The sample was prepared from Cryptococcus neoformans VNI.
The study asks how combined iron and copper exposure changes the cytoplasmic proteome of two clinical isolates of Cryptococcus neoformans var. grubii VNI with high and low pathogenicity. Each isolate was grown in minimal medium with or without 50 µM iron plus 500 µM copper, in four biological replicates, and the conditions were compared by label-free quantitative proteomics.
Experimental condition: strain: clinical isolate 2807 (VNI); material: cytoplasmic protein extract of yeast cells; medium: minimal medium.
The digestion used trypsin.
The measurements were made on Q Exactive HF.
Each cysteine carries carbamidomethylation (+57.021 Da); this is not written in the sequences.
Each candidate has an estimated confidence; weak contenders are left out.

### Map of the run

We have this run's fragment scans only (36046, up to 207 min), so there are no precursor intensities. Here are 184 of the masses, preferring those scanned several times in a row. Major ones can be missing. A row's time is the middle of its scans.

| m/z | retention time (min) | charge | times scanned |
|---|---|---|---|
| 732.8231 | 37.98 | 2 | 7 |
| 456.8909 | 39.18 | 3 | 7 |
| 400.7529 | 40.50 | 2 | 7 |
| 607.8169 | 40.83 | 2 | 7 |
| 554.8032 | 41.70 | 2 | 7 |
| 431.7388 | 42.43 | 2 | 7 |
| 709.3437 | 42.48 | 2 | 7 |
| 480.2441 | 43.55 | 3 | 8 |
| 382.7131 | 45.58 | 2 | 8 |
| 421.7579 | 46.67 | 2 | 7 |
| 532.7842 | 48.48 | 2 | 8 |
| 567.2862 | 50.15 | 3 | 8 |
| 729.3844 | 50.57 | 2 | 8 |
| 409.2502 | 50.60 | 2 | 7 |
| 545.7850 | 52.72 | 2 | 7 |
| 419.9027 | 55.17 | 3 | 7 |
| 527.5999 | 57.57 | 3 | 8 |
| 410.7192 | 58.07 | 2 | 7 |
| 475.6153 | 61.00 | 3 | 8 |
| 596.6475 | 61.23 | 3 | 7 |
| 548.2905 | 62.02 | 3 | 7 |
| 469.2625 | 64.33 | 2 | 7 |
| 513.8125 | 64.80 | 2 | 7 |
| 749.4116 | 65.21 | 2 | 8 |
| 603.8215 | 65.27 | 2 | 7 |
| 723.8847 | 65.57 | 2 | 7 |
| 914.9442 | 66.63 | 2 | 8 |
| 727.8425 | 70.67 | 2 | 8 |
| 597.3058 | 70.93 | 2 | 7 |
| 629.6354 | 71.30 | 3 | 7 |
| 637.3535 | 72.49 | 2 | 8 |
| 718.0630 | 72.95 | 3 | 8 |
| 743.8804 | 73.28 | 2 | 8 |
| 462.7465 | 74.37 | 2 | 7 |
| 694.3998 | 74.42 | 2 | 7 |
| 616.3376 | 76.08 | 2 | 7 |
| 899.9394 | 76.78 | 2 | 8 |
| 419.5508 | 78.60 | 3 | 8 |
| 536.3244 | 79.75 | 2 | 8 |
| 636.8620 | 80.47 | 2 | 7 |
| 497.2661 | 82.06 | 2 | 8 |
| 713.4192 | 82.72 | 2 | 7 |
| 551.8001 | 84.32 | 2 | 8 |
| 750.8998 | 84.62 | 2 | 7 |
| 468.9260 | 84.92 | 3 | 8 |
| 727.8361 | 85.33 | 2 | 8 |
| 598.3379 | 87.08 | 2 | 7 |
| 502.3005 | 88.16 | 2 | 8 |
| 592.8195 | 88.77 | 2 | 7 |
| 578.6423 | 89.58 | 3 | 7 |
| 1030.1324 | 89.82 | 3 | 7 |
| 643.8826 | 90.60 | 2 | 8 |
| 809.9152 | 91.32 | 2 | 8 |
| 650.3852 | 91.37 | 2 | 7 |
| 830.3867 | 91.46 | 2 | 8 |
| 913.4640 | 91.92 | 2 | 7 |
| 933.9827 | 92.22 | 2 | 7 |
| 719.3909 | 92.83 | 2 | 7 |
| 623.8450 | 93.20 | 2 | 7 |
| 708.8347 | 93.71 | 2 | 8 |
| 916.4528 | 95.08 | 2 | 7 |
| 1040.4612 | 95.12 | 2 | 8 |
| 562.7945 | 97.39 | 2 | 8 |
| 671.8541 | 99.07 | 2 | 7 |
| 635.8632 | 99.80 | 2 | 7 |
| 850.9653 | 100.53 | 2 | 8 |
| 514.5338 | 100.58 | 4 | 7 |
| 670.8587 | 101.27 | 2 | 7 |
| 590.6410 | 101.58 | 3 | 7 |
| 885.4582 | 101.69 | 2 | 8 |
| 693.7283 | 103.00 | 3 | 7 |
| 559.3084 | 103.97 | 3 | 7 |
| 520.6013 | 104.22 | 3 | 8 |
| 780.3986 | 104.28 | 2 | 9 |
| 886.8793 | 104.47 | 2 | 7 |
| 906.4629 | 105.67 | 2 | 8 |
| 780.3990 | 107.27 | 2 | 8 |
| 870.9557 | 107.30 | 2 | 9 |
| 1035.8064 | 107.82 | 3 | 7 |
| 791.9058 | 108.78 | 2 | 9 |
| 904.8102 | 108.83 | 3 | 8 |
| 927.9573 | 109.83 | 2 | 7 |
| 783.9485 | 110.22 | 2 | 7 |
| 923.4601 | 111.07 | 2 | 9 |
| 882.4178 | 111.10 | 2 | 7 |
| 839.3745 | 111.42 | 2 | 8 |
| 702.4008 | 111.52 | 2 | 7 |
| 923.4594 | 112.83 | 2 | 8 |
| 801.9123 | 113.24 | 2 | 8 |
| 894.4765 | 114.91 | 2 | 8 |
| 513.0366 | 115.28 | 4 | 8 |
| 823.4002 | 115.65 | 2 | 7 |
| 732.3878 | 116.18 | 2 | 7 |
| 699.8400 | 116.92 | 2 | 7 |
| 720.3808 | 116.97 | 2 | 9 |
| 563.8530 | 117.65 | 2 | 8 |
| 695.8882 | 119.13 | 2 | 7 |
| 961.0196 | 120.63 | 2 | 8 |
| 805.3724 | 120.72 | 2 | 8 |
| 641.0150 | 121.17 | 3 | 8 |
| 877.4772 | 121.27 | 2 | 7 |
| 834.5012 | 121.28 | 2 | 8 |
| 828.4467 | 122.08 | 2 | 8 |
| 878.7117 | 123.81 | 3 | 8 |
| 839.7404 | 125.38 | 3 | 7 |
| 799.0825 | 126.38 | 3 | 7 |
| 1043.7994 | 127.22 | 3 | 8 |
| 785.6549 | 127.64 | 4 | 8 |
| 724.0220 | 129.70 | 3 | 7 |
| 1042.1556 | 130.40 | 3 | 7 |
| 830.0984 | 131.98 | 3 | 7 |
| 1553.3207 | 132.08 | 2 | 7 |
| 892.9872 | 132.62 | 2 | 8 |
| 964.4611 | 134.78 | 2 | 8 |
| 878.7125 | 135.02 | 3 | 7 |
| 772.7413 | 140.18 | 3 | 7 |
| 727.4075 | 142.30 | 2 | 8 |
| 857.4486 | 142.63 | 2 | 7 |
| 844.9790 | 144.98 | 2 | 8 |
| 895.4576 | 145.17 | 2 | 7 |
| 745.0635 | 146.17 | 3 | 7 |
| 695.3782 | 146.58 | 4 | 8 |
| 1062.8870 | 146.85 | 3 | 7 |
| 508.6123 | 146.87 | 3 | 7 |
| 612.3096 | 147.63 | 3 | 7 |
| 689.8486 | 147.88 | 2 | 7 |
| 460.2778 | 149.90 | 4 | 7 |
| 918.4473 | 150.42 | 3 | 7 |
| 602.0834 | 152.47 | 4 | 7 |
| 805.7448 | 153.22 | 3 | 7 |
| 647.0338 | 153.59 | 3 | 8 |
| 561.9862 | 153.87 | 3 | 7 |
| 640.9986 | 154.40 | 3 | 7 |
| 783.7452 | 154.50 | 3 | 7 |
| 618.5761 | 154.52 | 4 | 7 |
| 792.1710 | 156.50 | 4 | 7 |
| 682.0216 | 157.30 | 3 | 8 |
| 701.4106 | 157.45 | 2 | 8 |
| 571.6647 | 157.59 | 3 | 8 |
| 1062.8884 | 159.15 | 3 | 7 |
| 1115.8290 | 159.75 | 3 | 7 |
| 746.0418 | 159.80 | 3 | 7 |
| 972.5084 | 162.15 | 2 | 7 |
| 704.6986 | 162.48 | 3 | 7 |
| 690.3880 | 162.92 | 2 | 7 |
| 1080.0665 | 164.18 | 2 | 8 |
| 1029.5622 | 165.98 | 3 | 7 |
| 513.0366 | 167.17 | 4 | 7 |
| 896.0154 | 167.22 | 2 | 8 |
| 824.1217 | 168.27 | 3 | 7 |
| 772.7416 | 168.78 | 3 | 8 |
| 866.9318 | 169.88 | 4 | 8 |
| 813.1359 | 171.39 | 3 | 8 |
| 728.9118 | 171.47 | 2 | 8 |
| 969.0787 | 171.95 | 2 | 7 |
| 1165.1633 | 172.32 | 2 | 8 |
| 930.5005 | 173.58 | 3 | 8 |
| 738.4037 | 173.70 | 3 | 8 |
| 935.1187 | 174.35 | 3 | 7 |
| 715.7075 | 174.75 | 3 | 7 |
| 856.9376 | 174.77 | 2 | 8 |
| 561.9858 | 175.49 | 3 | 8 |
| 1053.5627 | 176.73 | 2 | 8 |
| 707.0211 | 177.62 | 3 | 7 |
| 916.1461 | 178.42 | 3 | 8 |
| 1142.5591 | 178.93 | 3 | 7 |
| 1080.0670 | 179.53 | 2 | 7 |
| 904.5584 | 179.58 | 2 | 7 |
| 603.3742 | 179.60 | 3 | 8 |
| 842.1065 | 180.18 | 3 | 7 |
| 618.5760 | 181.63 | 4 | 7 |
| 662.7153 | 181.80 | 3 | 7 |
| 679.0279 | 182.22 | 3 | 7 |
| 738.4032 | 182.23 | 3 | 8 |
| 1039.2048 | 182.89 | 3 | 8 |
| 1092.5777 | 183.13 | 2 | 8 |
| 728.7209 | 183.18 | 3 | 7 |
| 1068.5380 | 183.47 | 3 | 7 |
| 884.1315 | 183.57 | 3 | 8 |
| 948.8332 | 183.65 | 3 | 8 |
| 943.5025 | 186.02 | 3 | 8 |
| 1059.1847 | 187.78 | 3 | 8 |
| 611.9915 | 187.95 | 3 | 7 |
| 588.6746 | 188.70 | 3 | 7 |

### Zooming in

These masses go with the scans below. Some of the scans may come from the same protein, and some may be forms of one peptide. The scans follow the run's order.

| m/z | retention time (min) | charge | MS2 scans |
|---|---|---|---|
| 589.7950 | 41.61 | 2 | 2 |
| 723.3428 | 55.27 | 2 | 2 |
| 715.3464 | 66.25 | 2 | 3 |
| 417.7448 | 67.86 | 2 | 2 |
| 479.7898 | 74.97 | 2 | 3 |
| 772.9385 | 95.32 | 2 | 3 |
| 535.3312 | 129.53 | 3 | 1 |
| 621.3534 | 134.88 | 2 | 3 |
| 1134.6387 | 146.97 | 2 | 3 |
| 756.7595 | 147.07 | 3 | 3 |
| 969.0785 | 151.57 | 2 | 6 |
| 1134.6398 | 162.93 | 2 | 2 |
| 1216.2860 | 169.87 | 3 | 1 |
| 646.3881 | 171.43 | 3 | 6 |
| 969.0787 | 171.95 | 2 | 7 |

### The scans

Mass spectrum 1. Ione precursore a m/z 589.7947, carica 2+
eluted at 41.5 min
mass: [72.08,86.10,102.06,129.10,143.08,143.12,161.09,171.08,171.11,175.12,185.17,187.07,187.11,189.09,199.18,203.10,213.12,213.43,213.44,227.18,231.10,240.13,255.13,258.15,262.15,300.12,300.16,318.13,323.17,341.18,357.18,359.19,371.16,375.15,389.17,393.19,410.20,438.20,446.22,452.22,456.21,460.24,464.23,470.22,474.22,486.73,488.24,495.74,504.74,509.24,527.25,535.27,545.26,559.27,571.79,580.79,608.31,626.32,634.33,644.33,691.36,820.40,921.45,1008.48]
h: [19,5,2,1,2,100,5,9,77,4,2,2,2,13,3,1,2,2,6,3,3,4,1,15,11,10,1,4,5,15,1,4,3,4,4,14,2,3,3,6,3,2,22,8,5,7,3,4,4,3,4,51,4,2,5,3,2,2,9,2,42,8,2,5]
Assigned peaks:
y1	175.12
y2	262.15
y3	393.19
y4	464.23
y5	535.27
y6	634.33
y7	691.36
y8	820.40
y9	921.45
y10	1008.48
y10^2	504.74
b2	171.11
b3	258.15
b4	359.19
b5	488.24
b6	545.26
b7	644.33
y9-H2O^2	452.22
y10-H2O^2	495.74
b3-H2O	240.13
b4-H2O	341.18
b5-H2O	470.22
b6-H2O	527.25
b7-H2O	626.32
a2	143.12
a5	460.24
precursor-H2O^2	580.79
internal-AA	143.08
internal-ST-CO	161.09
internal-ST-H2O	171.08
internal-EG	187.07
internal-VS	187.11
internal-ST	189.09
internal-TE-CO	203.10
internal-TE	231.10
internal-STE-H2O	300.12
internal-STE	318.13
internal-EGVA	357.18
internal-STEG	375.15
V immonium	72.08
E immonium	102.06
Potential peptides:
1. AVSTEGVAAMSR - confident, 99%

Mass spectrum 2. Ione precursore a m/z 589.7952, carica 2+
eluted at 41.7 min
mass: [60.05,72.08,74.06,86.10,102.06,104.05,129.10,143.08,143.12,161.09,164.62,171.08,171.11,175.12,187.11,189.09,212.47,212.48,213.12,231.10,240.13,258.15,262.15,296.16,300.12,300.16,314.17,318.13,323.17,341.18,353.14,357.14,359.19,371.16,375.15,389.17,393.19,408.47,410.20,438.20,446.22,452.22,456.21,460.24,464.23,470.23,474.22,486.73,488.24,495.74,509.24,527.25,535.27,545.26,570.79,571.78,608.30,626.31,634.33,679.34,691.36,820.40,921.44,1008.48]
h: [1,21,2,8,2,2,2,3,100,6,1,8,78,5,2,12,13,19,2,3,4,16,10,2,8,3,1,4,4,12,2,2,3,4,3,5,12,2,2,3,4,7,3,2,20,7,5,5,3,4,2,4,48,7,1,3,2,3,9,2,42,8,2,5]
Same precursor as scan 1 and at about the same time. The peaks in common include that scan's y3, y4, y5, y6, y7, y8, y9 and y10.
Assigned peaks:
y1	175.12
y2	262.15
y3	393.19
y4	464.23
y5	535.27
y6	634.33
y7	691.36
y8	820.40
y9	921.44
y10	1008.48
b2	171.11
b3	258.15
b4	359.19
b5	488.24
b6	545.26
y10-H2O^2	495.74
b3-H2O	240.13
b4-H2O	341.18
b5-H2O	470.23
b6-H2O	527.25
b7-H2O	626.31
a2	143.12
a5	460.24
internal-AA	143.08
internal-ST-CO	161.09
internal-ST-H2O	171.08
internal-VS	187.11
internal-ST	189.09
internal-TE	231.10
internal-STE-H2O	300.12
internal-STE	318.13
internal-STEG	375.15
S immonium	60.05
V immonium	72.08
T immonium	74.06
E immonium	102.06
M immonium	104.05
Potential peptides:
1. AVSTEGVAAMSR - confident, 99%

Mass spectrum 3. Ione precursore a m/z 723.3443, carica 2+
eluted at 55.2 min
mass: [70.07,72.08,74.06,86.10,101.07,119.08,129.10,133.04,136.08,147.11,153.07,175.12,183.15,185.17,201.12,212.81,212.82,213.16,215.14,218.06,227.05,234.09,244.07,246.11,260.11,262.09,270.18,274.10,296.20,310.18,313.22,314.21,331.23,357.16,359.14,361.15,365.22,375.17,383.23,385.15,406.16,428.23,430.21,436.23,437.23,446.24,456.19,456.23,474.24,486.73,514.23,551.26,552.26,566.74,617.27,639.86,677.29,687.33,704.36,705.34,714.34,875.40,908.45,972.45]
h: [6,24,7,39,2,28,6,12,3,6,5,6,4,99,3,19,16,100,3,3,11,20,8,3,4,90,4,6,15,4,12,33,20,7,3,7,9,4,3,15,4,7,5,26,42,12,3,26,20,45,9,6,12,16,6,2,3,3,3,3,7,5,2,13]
Assigned peaks:
y1	147.11
y2	310.18
y4	514.23
y5	677.29
y7	875.40
y8	972.45
y8^2	486.73
y9^2	566.74
y10^2	617.27
b2	213.16
b3	314.21
b4	474.24
y1-H2O	129.10
y8-CH4SO	908.45
b3-H2O	296.20
b4-H2O	456.23
a2	185.17
a4	446.24
precursor-H2O^2	714.34
internal-IT	215.14
internal-TC-CO	234.09
internal-TC-H2O	244.07
internal-TC	262.09
internal-ITC-H2O	357.16
internal-TCP	359.14
internal-ITC	375.17
internal-TCPP	456.19
P immonium	70.07
V immonium	72.08
T immonium	74.06
L/I immonium	86.10
C(cam) immonium	133.04
Y immonium	136.08
Potential peptides:
1. VITCPPTYGM[+15.9949]YK - confident, 99%

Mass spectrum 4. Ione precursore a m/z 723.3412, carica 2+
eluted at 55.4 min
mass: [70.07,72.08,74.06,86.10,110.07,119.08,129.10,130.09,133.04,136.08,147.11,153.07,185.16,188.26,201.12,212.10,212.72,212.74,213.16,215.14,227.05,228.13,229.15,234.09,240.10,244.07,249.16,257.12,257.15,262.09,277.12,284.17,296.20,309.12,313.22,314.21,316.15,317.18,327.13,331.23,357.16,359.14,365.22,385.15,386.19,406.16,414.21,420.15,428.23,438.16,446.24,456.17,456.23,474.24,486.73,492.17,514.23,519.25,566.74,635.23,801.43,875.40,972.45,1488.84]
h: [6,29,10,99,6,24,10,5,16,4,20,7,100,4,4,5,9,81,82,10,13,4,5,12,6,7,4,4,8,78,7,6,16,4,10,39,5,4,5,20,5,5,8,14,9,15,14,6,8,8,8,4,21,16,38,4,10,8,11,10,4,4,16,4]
Same precursor as scan 3 and at about the same time. Recurring here: scan 3's b3, b4, y1, y4, y7, y8, y8^2 and y9^2.
Assigned peaks:
y1	147.11
y4	514.23
y7	875.40
y8	972.45
y8^2	486.73
y9^2	566.74
b2	213.16
b3	314.21
b4	474.24
y1-H2O	129.10
y1-NH3	130.09
b3-H2O	296.20
b4-H2O	456.23
a2	185.16
a4	446.24
internal-IT	215.14
internal-TC-CO	234.09
internal-TC-H2O	244.07
internal-TC	262.09
internal-TCP	359.14
P immonium	70.07
V immonium	72.08
T immonium	74.06
L/I immonium	86.10
C(cam) immonium	133.04
Y immonium	136.08
Potential peptides:
1. VITCPPTYGM[+15.9949]YK - confident, 99%

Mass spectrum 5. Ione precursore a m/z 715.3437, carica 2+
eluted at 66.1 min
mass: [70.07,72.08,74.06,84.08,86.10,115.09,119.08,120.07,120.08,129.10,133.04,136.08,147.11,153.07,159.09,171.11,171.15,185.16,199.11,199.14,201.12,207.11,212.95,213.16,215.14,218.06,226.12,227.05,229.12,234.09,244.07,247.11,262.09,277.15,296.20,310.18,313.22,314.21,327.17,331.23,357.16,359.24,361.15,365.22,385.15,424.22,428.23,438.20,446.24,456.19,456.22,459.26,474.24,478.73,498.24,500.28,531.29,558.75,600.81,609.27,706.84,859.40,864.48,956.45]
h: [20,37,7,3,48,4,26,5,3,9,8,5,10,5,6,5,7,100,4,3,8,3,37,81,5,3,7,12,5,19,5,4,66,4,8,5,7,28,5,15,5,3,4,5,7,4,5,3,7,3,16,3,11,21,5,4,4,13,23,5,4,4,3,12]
Compared with scan 4, the neutral mass is about 15.99 Da lighter. The peaks in common include that scan's b2, b3, b4 and y1. Moved by the same mass, divided by the ion's charge: scan 4's y4 to 498.24, y7 to 859.40, y8 to 956.45, y8^2 to 478.73, y9^2 to 558.75.
Assigned peaks:
y1	147.11
y2	310.18
y4	498.24
y7	859.40
y8	956.45
y8^2	478.73
y9^2	558.75
y10^2	609.27
b2	213.16
b3	314.21
b4	474.24
y1-H2O	129.10
b3-H2O	296.20
b4-H2O	456.22
a2	185.16
a4	446.24
internal-PT-CO	171.11
internal-PT	199.11
internal-IT	215.14
internal-TC-CO	234.09
internal-TC-H2O	244.07
internal-TC	262.09
internal-TCPP	456.19
P immonium	70.07
V immonium	72.08
T immonium	74.06
K-NH3 immonium	84.08
L/I immonium	86.10
C(cam) immonium	133.04
Y immonium	136.08
Potential peptides:
1. VITCPPTYGMYK - confident, 99%

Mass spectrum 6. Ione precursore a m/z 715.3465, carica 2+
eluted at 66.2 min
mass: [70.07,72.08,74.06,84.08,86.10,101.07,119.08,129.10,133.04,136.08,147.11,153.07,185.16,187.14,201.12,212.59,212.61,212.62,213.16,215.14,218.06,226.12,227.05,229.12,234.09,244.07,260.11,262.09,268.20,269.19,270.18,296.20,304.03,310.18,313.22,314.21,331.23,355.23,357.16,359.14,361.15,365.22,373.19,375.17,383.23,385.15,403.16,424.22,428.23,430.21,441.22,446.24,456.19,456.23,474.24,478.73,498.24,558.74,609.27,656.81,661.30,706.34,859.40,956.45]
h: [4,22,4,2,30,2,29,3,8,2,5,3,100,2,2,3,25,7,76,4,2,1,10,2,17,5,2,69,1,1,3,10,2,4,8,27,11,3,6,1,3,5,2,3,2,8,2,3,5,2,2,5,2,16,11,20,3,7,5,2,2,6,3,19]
The same precursor as scan 5 and at about the same time. Shared peaks include scan 5's y1, y2, y4, y7, y8, y8^2, y9^2 and y10^2.
Assigned peaks:
y1	147.11
y2	310.18
y3	441.22
y4	498.24
y5	661.30
y7	859.40
y8	956.45
y8^2	478.73
y9^2	558.74
y10^2	609.27
b2	213.16
b3	314.21
b4	474.24
y1-H2O	129.10
y11-H2O^2	656.81
b3-H2O	296.20
b4-H2O	456.23
a2	185.16
a4	446.24
precursor-H2O^2	706.34
internal-IT-CO	187.14
internal-IT	215.14
internal-TC-CO	234.09
internal-TC-H2O	244.07
internal-TC	262.09
internal-ITC-H2O	357.16
internal-TCP	359.14
internal-ITC	375.17
internal-TCPP	456.19
P immonium	70.07
V immonium	72.08
T immonium	74.06
K-NH3 immonium	84.08
L/I immonium	86.10
C(cam) immonium	133.04
Y immonium	136.08
Potential peptides:
1. VITCPPTYGMYK - confident, 99%

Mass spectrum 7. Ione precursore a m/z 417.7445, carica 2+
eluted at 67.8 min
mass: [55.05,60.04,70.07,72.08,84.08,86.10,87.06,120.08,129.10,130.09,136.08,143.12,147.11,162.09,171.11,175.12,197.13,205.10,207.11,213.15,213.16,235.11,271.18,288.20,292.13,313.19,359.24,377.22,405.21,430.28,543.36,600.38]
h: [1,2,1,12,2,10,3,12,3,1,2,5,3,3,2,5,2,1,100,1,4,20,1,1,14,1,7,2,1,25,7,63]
Assigned peaks:
y1	175.12
y2	288.20
y3	359.24
y4	430.28
y5	543.36
y6	600.38
b2	235.11
b3	292.13
b4	405.21
y2-NH3	271.18
a1	60.04
a2	207.11
a4	377.22
internal-GL-CO	143.12
internal-GL	171.11
internal-FG	205.10
internal-GLAA	313.19
L/I immonium	86.10
F immonium	120.08
Potential peptides:
1. SFGLAAIR - confident, 99%

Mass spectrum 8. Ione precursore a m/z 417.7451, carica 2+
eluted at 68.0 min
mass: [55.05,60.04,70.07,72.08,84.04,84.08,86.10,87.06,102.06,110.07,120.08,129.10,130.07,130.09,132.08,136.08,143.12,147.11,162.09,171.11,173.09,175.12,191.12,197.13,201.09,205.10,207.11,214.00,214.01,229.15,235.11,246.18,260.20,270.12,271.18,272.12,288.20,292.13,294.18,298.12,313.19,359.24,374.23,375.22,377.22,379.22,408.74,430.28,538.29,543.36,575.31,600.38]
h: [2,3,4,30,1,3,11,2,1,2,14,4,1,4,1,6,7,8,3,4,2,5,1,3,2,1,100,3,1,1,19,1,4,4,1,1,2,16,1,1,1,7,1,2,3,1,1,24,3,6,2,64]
Same precursor as scan 7 and at about the same time. Shared peaks include that scan's b2, b3, y1, y2, y3, y4, y5 and y6.
Assigned peaks:
y1	175.12
y2	288.20
y3	359.24
y4	430.28
y5	543.36
y6	600.38
y7^2	374.23
b2	235.11
b3	292.13
y2-NH3	271.18
a1	60.04
a2	207.11
precursor-H2O^2	408.74
internal-GL-CO	143.12
internal-GL	171.11
internal-FG	205.10
internal-GLAA	313.19
L/I immonium	86.10
F immonium	120.08
Potential peptides:
1. SFGLAAIR - confident, 99%

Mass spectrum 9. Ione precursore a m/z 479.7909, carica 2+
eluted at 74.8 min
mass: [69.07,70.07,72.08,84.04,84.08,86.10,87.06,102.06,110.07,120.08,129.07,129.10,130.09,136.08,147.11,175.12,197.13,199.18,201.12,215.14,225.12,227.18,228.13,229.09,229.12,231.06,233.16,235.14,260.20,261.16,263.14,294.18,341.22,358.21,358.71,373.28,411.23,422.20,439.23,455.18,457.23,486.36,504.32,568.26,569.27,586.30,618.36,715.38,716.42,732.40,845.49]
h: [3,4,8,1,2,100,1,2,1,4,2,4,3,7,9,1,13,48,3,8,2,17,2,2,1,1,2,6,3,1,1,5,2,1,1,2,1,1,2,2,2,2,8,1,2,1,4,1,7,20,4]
Assigned peaks:
y1	147.11
y2	294.18
y4	504.32
y5	618.36
y6	732.40
y7	845.49
b2	227.18
b3	341.22
y1-H2O	129.10
y1-NH3	130.09
y6-NH3	715.38
a2	199.18
internal-LN	228.13
internal-NN	229.09
internal-LF-CO	233.16
internal-LF	261.16
internal-PLF	358.21
internal-LNNP	439.23
P immonium	70.07
K-NH3 immonium	84.08
L/I immonium	86.10
N immonium	87.06
F immonium	120.08
Potential peptides:
1. ILNNPLFK - confident, 99%

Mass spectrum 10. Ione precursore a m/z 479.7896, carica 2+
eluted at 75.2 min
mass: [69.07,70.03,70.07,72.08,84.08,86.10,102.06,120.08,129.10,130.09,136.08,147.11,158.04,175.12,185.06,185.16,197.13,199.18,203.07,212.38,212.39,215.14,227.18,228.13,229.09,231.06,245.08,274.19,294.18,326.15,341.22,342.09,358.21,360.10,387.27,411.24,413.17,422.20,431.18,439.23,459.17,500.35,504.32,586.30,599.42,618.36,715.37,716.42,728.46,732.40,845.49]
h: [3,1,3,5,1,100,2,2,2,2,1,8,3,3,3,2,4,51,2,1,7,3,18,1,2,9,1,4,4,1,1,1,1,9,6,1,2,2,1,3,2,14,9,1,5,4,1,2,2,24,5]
Same precursor as scan 9 and at about the same time. The peaks in common include that scan's b2, b3, y1, y2, y4, y5, y6 and y7.
Assigned peaks:
y1	147.11
y2	294.18
y4	504.32
y5	618.36
y6	732.40
y7	845.49
b2	227.18
b3	341.22
y1-H2O	129.10
y1-NH3	130.09
y6-NH3	715.37
a2	199.18
internal-LN	228.13
internal-NN	229.09
internal-NNP	326.15
internal-PLF	358.21
internal-LNNP	439.23
P immonium	70.07
K-NH3 immonium	84.08
L/I immonium	86.10
F immonium	120.08
Potential peptides:
1. ILNNPLFK - confident, 99%

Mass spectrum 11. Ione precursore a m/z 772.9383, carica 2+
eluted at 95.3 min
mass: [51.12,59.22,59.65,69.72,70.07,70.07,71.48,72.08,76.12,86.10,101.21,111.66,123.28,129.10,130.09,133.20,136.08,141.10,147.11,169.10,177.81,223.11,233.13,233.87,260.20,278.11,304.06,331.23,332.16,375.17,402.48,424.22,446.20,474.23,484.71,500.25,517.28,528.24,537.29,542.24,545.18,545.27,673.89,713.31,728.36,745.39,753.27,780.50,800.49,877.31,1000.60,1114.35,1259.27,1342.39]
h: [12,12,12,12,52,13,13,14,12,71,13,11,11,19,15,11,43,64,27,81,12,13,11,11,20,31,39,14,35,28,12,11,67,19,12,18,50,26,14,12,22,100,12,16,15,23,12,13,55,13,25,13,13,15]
Assigned peaks:
y1	147.11
y2	260.20
y3	331.23
y8	800.49
y10	1000.60
b2	169.10
b3	332.16
b4	446.20
b5	545.27
b7	745.39
y1-H2O	129.10
y1-NH3	130.09
b5-NH3	528.24
b7-NH3	728.36
a2	141.10
a5	517.28
internal-YN	278.11
internal-PYN	375.17
internal-PYNV	474.23
P immonium	70.07
V immonium	72.08
L/I immonium	86.10
Y immonium	136.08
Potential peptides:
1. APYNVSLPTASIALK - confident, 99%

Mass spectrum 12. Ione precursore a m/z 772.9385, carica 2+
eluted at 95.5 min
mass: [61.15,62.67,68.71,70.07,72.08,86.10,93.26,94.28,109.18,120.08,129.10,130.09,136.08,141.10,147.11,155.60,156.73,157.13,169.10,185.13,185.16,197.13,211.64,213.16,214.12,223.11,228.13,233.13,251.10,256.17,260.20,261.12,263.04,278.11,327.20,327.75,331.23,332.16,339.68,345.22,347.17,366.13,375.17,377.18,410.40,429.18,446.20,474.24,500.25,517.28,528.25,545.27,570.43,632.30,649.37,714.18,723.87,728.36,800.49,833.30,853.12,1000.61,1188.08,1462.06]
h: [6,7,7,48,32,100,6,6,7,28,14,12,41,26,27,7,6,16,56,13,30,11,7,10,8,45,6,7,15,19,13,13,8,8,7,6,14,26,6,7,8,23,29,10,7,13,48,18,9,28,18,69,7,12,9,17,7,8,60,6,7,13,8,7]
Same precursor as scan 11 and at about the same time. Recurring here: scan 11's b3, b4, b5, y1, y2, y3, y8 and y10.
Assigned peaks:
y1	147.11
y2	260.20
y3	331.23
y8	800.49
y10	1000.61
b2	169.10
b3	332.16
b4	446.20
b5	545.27
b6	632.30
y1-H2O	129.10
y1-NH3	130.09
b4-NH3	429.18
b5-NH3	528.25
b7-NH3	728.36
a2	141.10
a5	517.28
internal-IA-CO	157.13
internal-IA	185.13
internal-NV	214.12
internal-PY-CO	233.13
internal-PY	261.12
internal-YN	278.11
internal-PYN	375.17
internal-YNV	377.18
internal-PYNV	474.24
P immonium	70.07
V immonium	72.08
L/I immonium	86.10
Y immonium	136.08
Potential peptides:
1. APYNVSLPTASIALK - confident, 99%

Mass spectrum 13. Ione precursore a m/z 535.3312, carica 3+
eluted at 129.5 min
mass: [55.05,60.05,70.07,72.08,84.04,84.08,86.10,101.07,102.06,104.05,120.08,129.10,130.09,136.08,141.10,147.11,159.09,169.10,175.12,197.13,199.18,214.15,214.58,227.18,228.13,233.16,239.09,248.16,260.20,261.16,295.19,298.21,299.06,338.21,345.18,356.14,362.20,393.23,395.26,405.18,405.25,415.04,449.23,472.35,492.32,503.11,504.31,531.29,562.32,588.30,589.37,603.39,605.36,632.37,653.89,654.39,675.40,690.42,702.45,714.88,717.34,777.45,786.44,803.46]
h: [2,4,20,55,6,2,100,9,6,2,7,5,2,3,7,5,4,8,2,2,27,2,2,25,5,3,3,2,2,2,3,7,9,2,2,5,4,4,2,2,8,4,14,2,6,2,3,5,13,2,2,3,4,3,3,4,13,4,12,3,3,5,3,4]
Assigned peaks:
y1	147.11
y2	248.16
y3	362.20
y4	449.23
y5	562.32
y6	675.40
y6^2	338.21
y7	803.46
y11^2	605.36
y12^2	653.89
b2	227.18
b3	298.21
b4	395.26
b5	492.32
b6	589.37
b7	702.45
y1-H2O	129.10
y1-NH3	130.09
y3-NH3	345.18
y7-NH3	786.44
y7-H2O^2	393.23
a2	199.18
internal-AP-CO	141.10
internal-AP	169.10
internal-VQ	228.13
internal-PPPL	405.25
internal-PPPLV	504.31
internal-PPPLVQ	632.37
S immonium	60.05
P immonium	70.07
V immonium	72.08
Q-NH3 immonium	84.04
K-NH3 immonium	84.08
L/I immonium	86.10
Q immonium	101.07
y12^2 iso1	654.39
Potential peptides:
1. LLAPPPLVQILSNTK - confident, 99%

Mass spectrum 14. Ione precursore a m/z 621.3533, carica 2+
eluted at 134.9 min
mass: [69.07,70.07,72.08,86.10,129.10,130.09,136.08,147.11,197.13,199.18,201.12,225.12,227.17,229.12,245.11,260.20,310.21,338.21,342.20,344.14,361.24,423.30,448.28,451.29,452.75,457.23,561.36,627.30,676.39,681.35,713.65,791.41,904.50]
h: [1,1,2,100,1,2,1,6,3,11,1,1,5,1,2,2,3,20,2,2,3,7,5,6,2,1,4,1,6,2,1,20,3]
Assigned peaks:
y1	147.11
y2	260.20
y3	361.24
y4	448.28
y5	561.36
y6	676.39
y7	791.41
y8	904.50
y8^2	452.75
b2	225.12
b3	338.21
b4	451.29
b6	681.35
y1-H2O	129.10
y1-NH3	130.09
a2	197.13
a3	310.21
a4	423.30
internal-IL-CO	199.18
internal-LS	201.12
internal-IL	227.17
internal-ID	229.12
internal-LID	342.20
internal-IDD	344.14
internal-LIDD	457.23
L/I immonium	86.10
Potential peptides:
1. [-17.0265]-QILIDDLSTIK - confident, 99%

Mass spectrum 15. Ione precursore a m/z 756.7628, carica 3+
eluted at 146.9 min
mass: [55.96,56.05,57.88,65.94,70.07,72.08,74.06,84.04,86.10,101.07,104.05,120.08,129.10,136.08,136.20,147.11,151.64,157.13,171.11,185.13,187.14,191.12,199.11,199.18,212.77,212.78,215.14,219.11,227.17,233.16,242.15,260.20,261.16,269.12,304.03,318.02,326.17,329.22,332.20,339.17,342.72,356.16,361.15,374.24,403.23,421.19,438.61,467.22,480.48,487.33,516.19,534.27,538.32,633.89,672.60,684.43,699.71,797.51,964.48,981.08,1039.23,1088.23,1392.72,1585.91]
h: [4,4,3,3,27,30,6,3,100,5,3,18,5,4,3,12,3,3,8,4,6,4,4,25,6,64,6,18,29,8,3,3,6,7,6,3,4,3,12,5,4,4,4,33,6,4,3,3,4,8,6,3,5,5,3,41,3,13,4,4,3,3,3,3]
Assigned peaks:
y1	147.11
y1^2	74.06
y2	260.20
y6	684.43
y6^2	342.72
y7	797.51
y12^2	633.89
b2	227.17
b3	374.24
b4	487.33
y1-H2O	129.10
a2	199.18
internal-PT-CO	171.11
internal-TL-CO	187.14
internal-PT	199.11
internal-TL	215.14
internal-LF-CO	233.16
internal-LF	261.16
internal-PGN	269.12
internal-PLD	326.17
internal-SPGN	356.16
internal-ICS	361.15
internal-FIC	421.19
internal-PGNPT	467.22
internal-LFIC	534.27
internal-PLDVI	538.32
P immonium	70.07
V immonium	72.08
L/I immonium	86.10
F immonium	120.08
Potential peptides:
1. LLFICSPGNPTGTLIPLDVIK - probable, 90%

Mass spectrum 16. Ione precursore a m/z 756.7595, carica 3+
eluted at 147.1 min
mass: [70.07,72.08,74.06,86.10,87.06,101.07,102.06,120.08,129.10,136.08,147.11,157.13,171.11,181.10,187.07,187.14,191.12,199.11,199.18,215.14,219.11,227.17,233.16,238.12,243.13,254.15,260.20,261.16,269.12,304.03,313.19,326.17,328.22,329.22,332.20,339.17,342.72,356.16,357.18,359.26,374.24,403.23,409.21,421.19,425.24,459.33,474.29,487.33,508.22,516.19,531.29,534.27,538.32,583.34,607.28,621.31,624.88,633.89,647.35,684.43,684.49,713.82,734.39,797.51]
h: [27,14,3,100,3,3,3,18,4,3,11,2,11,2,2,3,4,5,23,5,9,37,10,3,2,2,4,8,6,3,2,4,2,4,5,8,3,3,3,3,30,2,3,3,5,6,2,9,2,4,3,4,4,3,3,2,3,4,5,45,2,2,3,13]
Same precursor as scan 15 and at about the same time. The peaks in common include that scan's b4, y1, y1^2, y2, y6, y6^2, y7 and y12^2.
Assigned peaks:
y1	147.11
y1^2	74.06
y2	260.20
y3	359.26
y4	474.29
y6	684.43
y6^2	342.72
y7	797.51
y12^2	633.89
b2	227.17
b3	374.24
b4	487.33
b5	647.35
b6	734.39
y1-H2O	129.10
y12-H2O^2	624.88
a2	199.18
a4	459.33
internal-PT-CO	171.11
internal-PT-H2O	181.10
internal-TL-CO	187.14
internal-PT	199.11
internal-TL	215.14
internal-LF-CO	233.16
internal-LF	261.16
internal-PGN	269.12
internal-PLD	326.17
internal-TLI	328.22
internal-SPGN	356.16
internal-PTGT	357.18
internal-FIC	421.19
internal-PLDV	425.24
internal-FICS	508.22
internal-LFIC	534.27
internal-PLDVI	538.32
internal-PTGTLI	583.34
P immonium	70.07
V immonium	72.08
L/I immonium	86.10
N immonium	87.06
F immonium	120.08
Potential peptides:
1. LLFICSPGNPTGTLIPLDVIK - confident, 99%

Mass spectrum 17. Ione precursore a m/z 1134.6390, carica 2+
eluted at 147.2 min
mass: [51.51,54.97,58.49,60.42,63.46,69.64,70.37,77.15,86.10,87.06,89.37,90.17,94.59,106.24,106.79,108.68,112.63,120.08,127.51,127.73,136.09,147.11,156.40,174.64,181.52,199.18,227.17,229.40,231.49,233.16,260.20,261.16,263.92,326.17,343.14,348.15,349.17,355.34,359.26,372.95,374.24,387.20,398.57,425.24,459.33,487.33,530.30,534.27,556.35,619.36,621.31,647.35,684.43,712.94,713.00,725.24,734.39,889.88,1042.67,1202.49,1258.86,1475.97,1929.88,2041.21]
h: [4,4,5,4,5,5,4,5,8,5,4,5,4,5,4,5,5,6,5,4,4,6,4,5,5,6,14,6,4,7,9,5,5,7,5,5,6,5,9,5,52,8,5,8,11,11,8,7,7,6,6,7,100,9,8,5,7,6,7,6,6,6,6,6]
The same neutral mass as scan 15, in a different charge state and at about the same time. Recurring here: scan 15's b2, b3, b4, y1, y2 and y6.
Assigned peaks:
y1	147.11
y2	260.20
y3	359.26
y6	684.43
b2	227.17
b3	374.24
b4	487.33
b5	647.35
b6	734.39
a2	199.18
a4	459.33
a5	619.36
internal-LF-CO	233.16
internal-LF	261.16
internal-PLD	326.17
internal-PLDV	425.24
internal-LFIC	534.27
L/I immonium	86.10
F immonium	120.08
Potential peptides:
1. LLFICSPGNPTGTLIPLDVIK - probable, 90%

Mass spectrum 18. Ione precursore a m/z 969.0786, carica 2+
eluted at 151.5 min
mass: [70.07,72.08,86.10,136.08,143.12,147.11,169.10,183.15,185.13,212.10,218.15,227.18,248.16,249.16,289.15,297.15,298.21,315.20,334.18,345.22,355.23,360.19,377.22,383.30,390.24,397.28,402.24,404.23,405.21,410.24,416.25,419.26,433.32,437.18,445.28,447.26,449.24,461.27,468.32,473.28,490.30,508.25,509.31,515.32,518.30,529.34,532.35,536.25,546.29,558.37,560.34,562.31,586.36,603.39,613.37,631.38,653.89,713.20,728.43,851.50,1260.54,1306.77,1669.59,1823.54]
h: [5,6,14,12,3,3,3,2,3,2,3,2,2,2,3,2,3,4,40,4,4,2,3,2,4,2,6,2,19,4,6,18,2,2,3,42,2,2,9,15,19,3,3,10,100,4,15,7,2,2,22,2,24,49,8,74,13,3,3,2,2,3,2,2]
Relative to scan 13, this peptide measures about 333.17 Da heavier. Recurring here: that scan's y1, y2, y4 and y12^2. Moved by the same mass: that scan's b2 to 560.34 (b5 here), b3 to 631.38 (b6 here), b4 to 728.43 (b7 here).
Assigned peaks:
y1	147.11
y2	248.16
y4	449.24
y12	1306.77
y12^2	653.89
b3	334.18
b4	447.26
b5	560.34
b6	631.38
b7	728.43
b6-H2O	613.37
a2	143.12
a4	419.26
a5	532.35
a6	603.39
internal-LLA	298.21
internal-QIL	355.23
internal-YLL	390.24
internal-YLLA	461.27
P immonium	70.07
V immonium	72.08
L/I immonium	86.10
Y immonium	136.08
Potential peptides:
1. LGYLLAPPPLVQILSNTK - confident, 99%

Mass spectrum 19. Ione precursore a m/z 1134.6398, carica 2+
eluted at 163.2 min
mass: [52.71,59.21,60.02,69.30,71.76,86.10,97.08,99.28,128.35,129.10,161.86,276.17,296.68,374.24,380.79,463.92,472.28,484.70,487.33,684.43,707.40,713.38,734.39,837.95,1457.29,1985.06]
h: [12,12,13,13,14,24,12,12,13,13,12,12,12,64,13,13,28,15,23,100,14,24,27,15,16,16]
The same neutral mass as scan 15, in a different charge state, but 16 min later. The peaks in common include that scan's b3, b4 and y6.
Assigned peaks:
y6	684.43
b3	374.24
b4	487.33
b6	734.39
y1-H2O	129.10
L/I immonium	86.10
Potential peptides:
1. LLFICSPGNPTGTLIPLDVIK - possible, 60%

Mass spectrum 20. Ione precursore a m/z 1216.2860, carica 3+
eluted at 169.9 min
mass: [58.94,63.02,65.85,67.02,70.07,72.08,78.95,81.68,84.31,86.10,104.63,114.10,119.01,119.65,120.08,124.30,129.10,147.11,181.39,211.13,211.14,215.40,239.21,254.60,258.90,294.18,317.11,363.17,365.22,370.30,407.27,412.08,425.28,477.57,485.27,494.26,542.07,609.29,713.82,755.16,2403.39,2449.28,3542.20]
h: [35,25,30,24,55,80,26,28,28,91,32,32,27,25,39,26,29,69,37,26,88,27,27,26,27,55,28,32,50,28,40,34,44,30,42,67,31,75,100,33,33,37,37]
Assigned peaks:
y1	147.11
y2	294.18
y3	365.22
y4	494.26
y5	609.29
b5	485.27
y1-H2O	129.10
internal-SFQ	363.17
internal-PLIT	425.28
P immonium	70.07
V immonium	72.08
L/I immonium	86.10
F immonium	120.08
Potential peptides:
1. VTANVNDIGVLEVPLITENGSFQLNESALDEAFK - possible, 60%

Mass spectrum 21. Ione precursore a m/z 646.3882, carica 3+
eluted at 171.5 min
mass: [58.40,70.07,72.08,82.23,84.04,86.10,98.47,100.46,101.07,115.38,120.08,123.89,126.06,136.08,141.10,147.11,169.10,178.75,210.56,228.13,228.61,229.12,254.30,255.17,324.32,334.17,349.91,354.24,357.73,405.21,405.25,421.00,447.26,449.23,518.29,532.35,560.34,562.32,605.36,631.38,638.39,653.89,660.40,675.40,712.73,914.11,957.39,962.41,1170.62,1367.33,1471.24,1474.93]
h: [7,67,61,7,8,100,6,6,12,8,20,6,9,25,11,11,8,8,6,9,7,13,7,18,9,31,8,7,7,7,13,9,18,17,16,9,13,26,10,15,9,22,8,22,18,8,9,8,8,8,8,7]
The same neutral mass as scan 18, in a different charge state, but 20 min later. The peaks in common include that scan's b3, b4, b5, b6, y1, y4 and y12^2.
Assigned peaks:
y1	147.11
y4	449.23
y5	562.32
y6	675.40
y11^2	605.36
y12^2	653.89
b3	334.17
b4	447.26
b5	560.34
b6	631.38
a5	532.35
internal-AP-CO	141.10
internal-AP	169.10
internal-VQ	228.13
internal-PPPL	405.25
P immonium	70.07
V immonium	72.08
Q-NH3 immonium	84.04
L/I immonium	86.10
Q immonium	101.07
Y immonium	136.08
Potential peptides:
1. LGYLLAPPPLVQILSNTK - confident, 99%

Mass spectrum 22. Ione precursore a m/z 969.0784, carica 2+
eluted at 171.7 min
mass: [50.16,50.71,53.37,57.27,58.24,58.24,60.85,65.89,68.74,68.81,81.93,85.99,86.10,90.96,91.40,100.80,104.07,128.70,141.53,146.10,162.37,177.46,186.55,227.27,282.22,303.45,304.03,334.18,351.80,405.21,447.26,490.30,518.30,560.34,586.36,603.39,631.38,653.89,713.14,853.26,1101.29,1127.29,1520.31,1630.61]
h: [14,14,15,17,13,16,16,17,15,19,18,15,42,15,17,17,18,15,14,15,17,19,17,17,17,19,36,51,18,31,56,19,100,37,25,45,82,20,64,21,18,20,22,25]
The same precursor as scan 18, but 20 min later. Recurring here: scan 18's b3, b4, b5, b6 and y12^2.
Assigned peaks:
y12^2	653.89
b3	334.18
b4	447.26
b5	560.34
b6	631.38
a6	603.39
L/I immonium	86.10
Potential peptides:
1. LGYLLAPPPLVQILSNTK - possible, 60%

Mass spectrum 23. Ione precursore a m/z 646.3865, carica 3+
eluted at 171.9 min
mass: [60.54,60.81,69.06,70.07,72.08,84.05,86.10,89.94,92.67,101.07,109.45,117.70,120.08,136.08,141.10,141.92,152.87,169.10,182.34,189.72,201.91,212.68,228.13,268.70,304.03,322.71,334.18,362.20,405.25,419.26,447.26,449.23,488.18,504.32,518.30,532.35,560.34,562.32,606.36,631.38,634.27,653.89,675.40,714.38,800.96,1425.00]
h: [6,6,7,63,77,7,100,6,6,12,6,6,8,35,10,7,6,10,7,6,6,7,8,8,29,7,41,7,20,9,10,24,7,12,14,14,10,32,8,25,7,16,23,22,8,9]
Same neutral mass as scan 18, at another charge, but 20 min later. The peaks in common include that scan's b3, b4, b5, b6, y4 and y12^2.
Assigned peaks:
y3	362.20
y4	449.23
y5	562.32
y6	675.40
y12^2	653.89
b3	334.18
b4	447.26
b5	560.34
b6	631.38
a4	419.26
a5	532.35
internal-AP-CO	141.10
internal-AP	169.10
internal-VQ	228.13
internal-PPPL	405.25
internal-PPPLV	504.32
P immonium	70.07
V immonium	72.08
Q-NH3 immonium	84.05
L/I immonium	86.10
Q immonium	101.07
Y immonium	136.08
Potential peptides:
1. LGYLLAPPPLVQILSNTK - probable, 90%

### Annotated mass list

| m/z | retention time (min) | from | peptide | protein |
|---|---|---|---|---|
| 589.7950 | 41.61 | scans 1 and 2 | AVSTEGVAAMSR | histidinol-phosphate transaminase (J9VGN9) |
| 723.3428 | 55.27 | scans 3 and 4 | VITCPPTYGM[+15.9949]YK | histidinol-phosphate transaminase (J9VGN9) |
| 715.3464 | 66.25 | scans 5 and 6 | VITCPPTYGMYK | histidinol-phosphate transaminase (J9VGN9) |
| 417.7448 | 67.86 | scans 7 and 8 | SFGLAAIR | histidinol-phosphate transaminase (J9VGN9) |
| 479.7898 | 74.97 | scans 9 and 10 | ILNNPLFK | histidinol-phosphate transaminase (J9VGN9) |
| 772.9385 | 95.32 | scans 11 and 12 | APYNVSLPTASIALK | histidinol-phosphate transaminase (J9VGN9) |
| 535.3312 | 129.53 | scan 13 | LLAPPPLVQILSNTK | histidinol-phosphate transaminase (J9VGN9) |
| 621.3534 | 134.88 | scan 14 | [-17.0265]-QILIDDLSTIK | histidinol-phosphate transaminase (J9VGN9) |
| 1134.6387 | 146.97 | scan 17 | LLFICSPGNPTGTLIPLDVIK | histidinol-phosphate transaminase (J9VGN9) |
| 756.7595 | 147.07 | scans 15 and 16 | LLFICSPGNPTGTLIPLDVIK | histidinol-phosphate transaminase (J9VGN9) |
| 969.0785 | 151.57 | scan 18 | LGYLLAPPPLVQILSNTK | histidinol-phosphate transaminase (J9VGN9) |
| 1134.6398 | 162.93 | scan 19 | LLFICSPGNPTGTLIPLDVIK (uncertain) | histidinol-phosphate transaminase (J9VGN9), if the peptide is right |
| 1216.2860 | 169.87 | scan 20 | VTANVNDIGVLEVPLITENGSFQLNESALDEAFK (uncertain) | histidinol-phosphate transaminase (J9VGN9), if the peptide is right |
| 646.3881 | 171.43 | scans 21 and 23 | LGYLLAPPPLVQILSNTK | histidinol-phosphate transaminase (J9VGN9) |
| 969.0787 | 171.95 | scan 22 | LGYLLAPPPLVQILSNTK (uncertain) | histidinol-phosphate transaminase (J9VGN9), if the peptide is right |

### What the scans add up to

- Scans 1, 2, 3, 4, 5, 6, 7, 8, 9, 10, 11, 12, 13, 14, 15, 16, 17, 18, 21 and 23: 9 peptides of histidinol-phosphate transaminase (CNAG_03812, J9VGN9). These scans cover residues 139-150, 191-211, 213-220, 258-310 and 320-330 of its 410 residues. Scans 19, 20 and 22 may belong here too.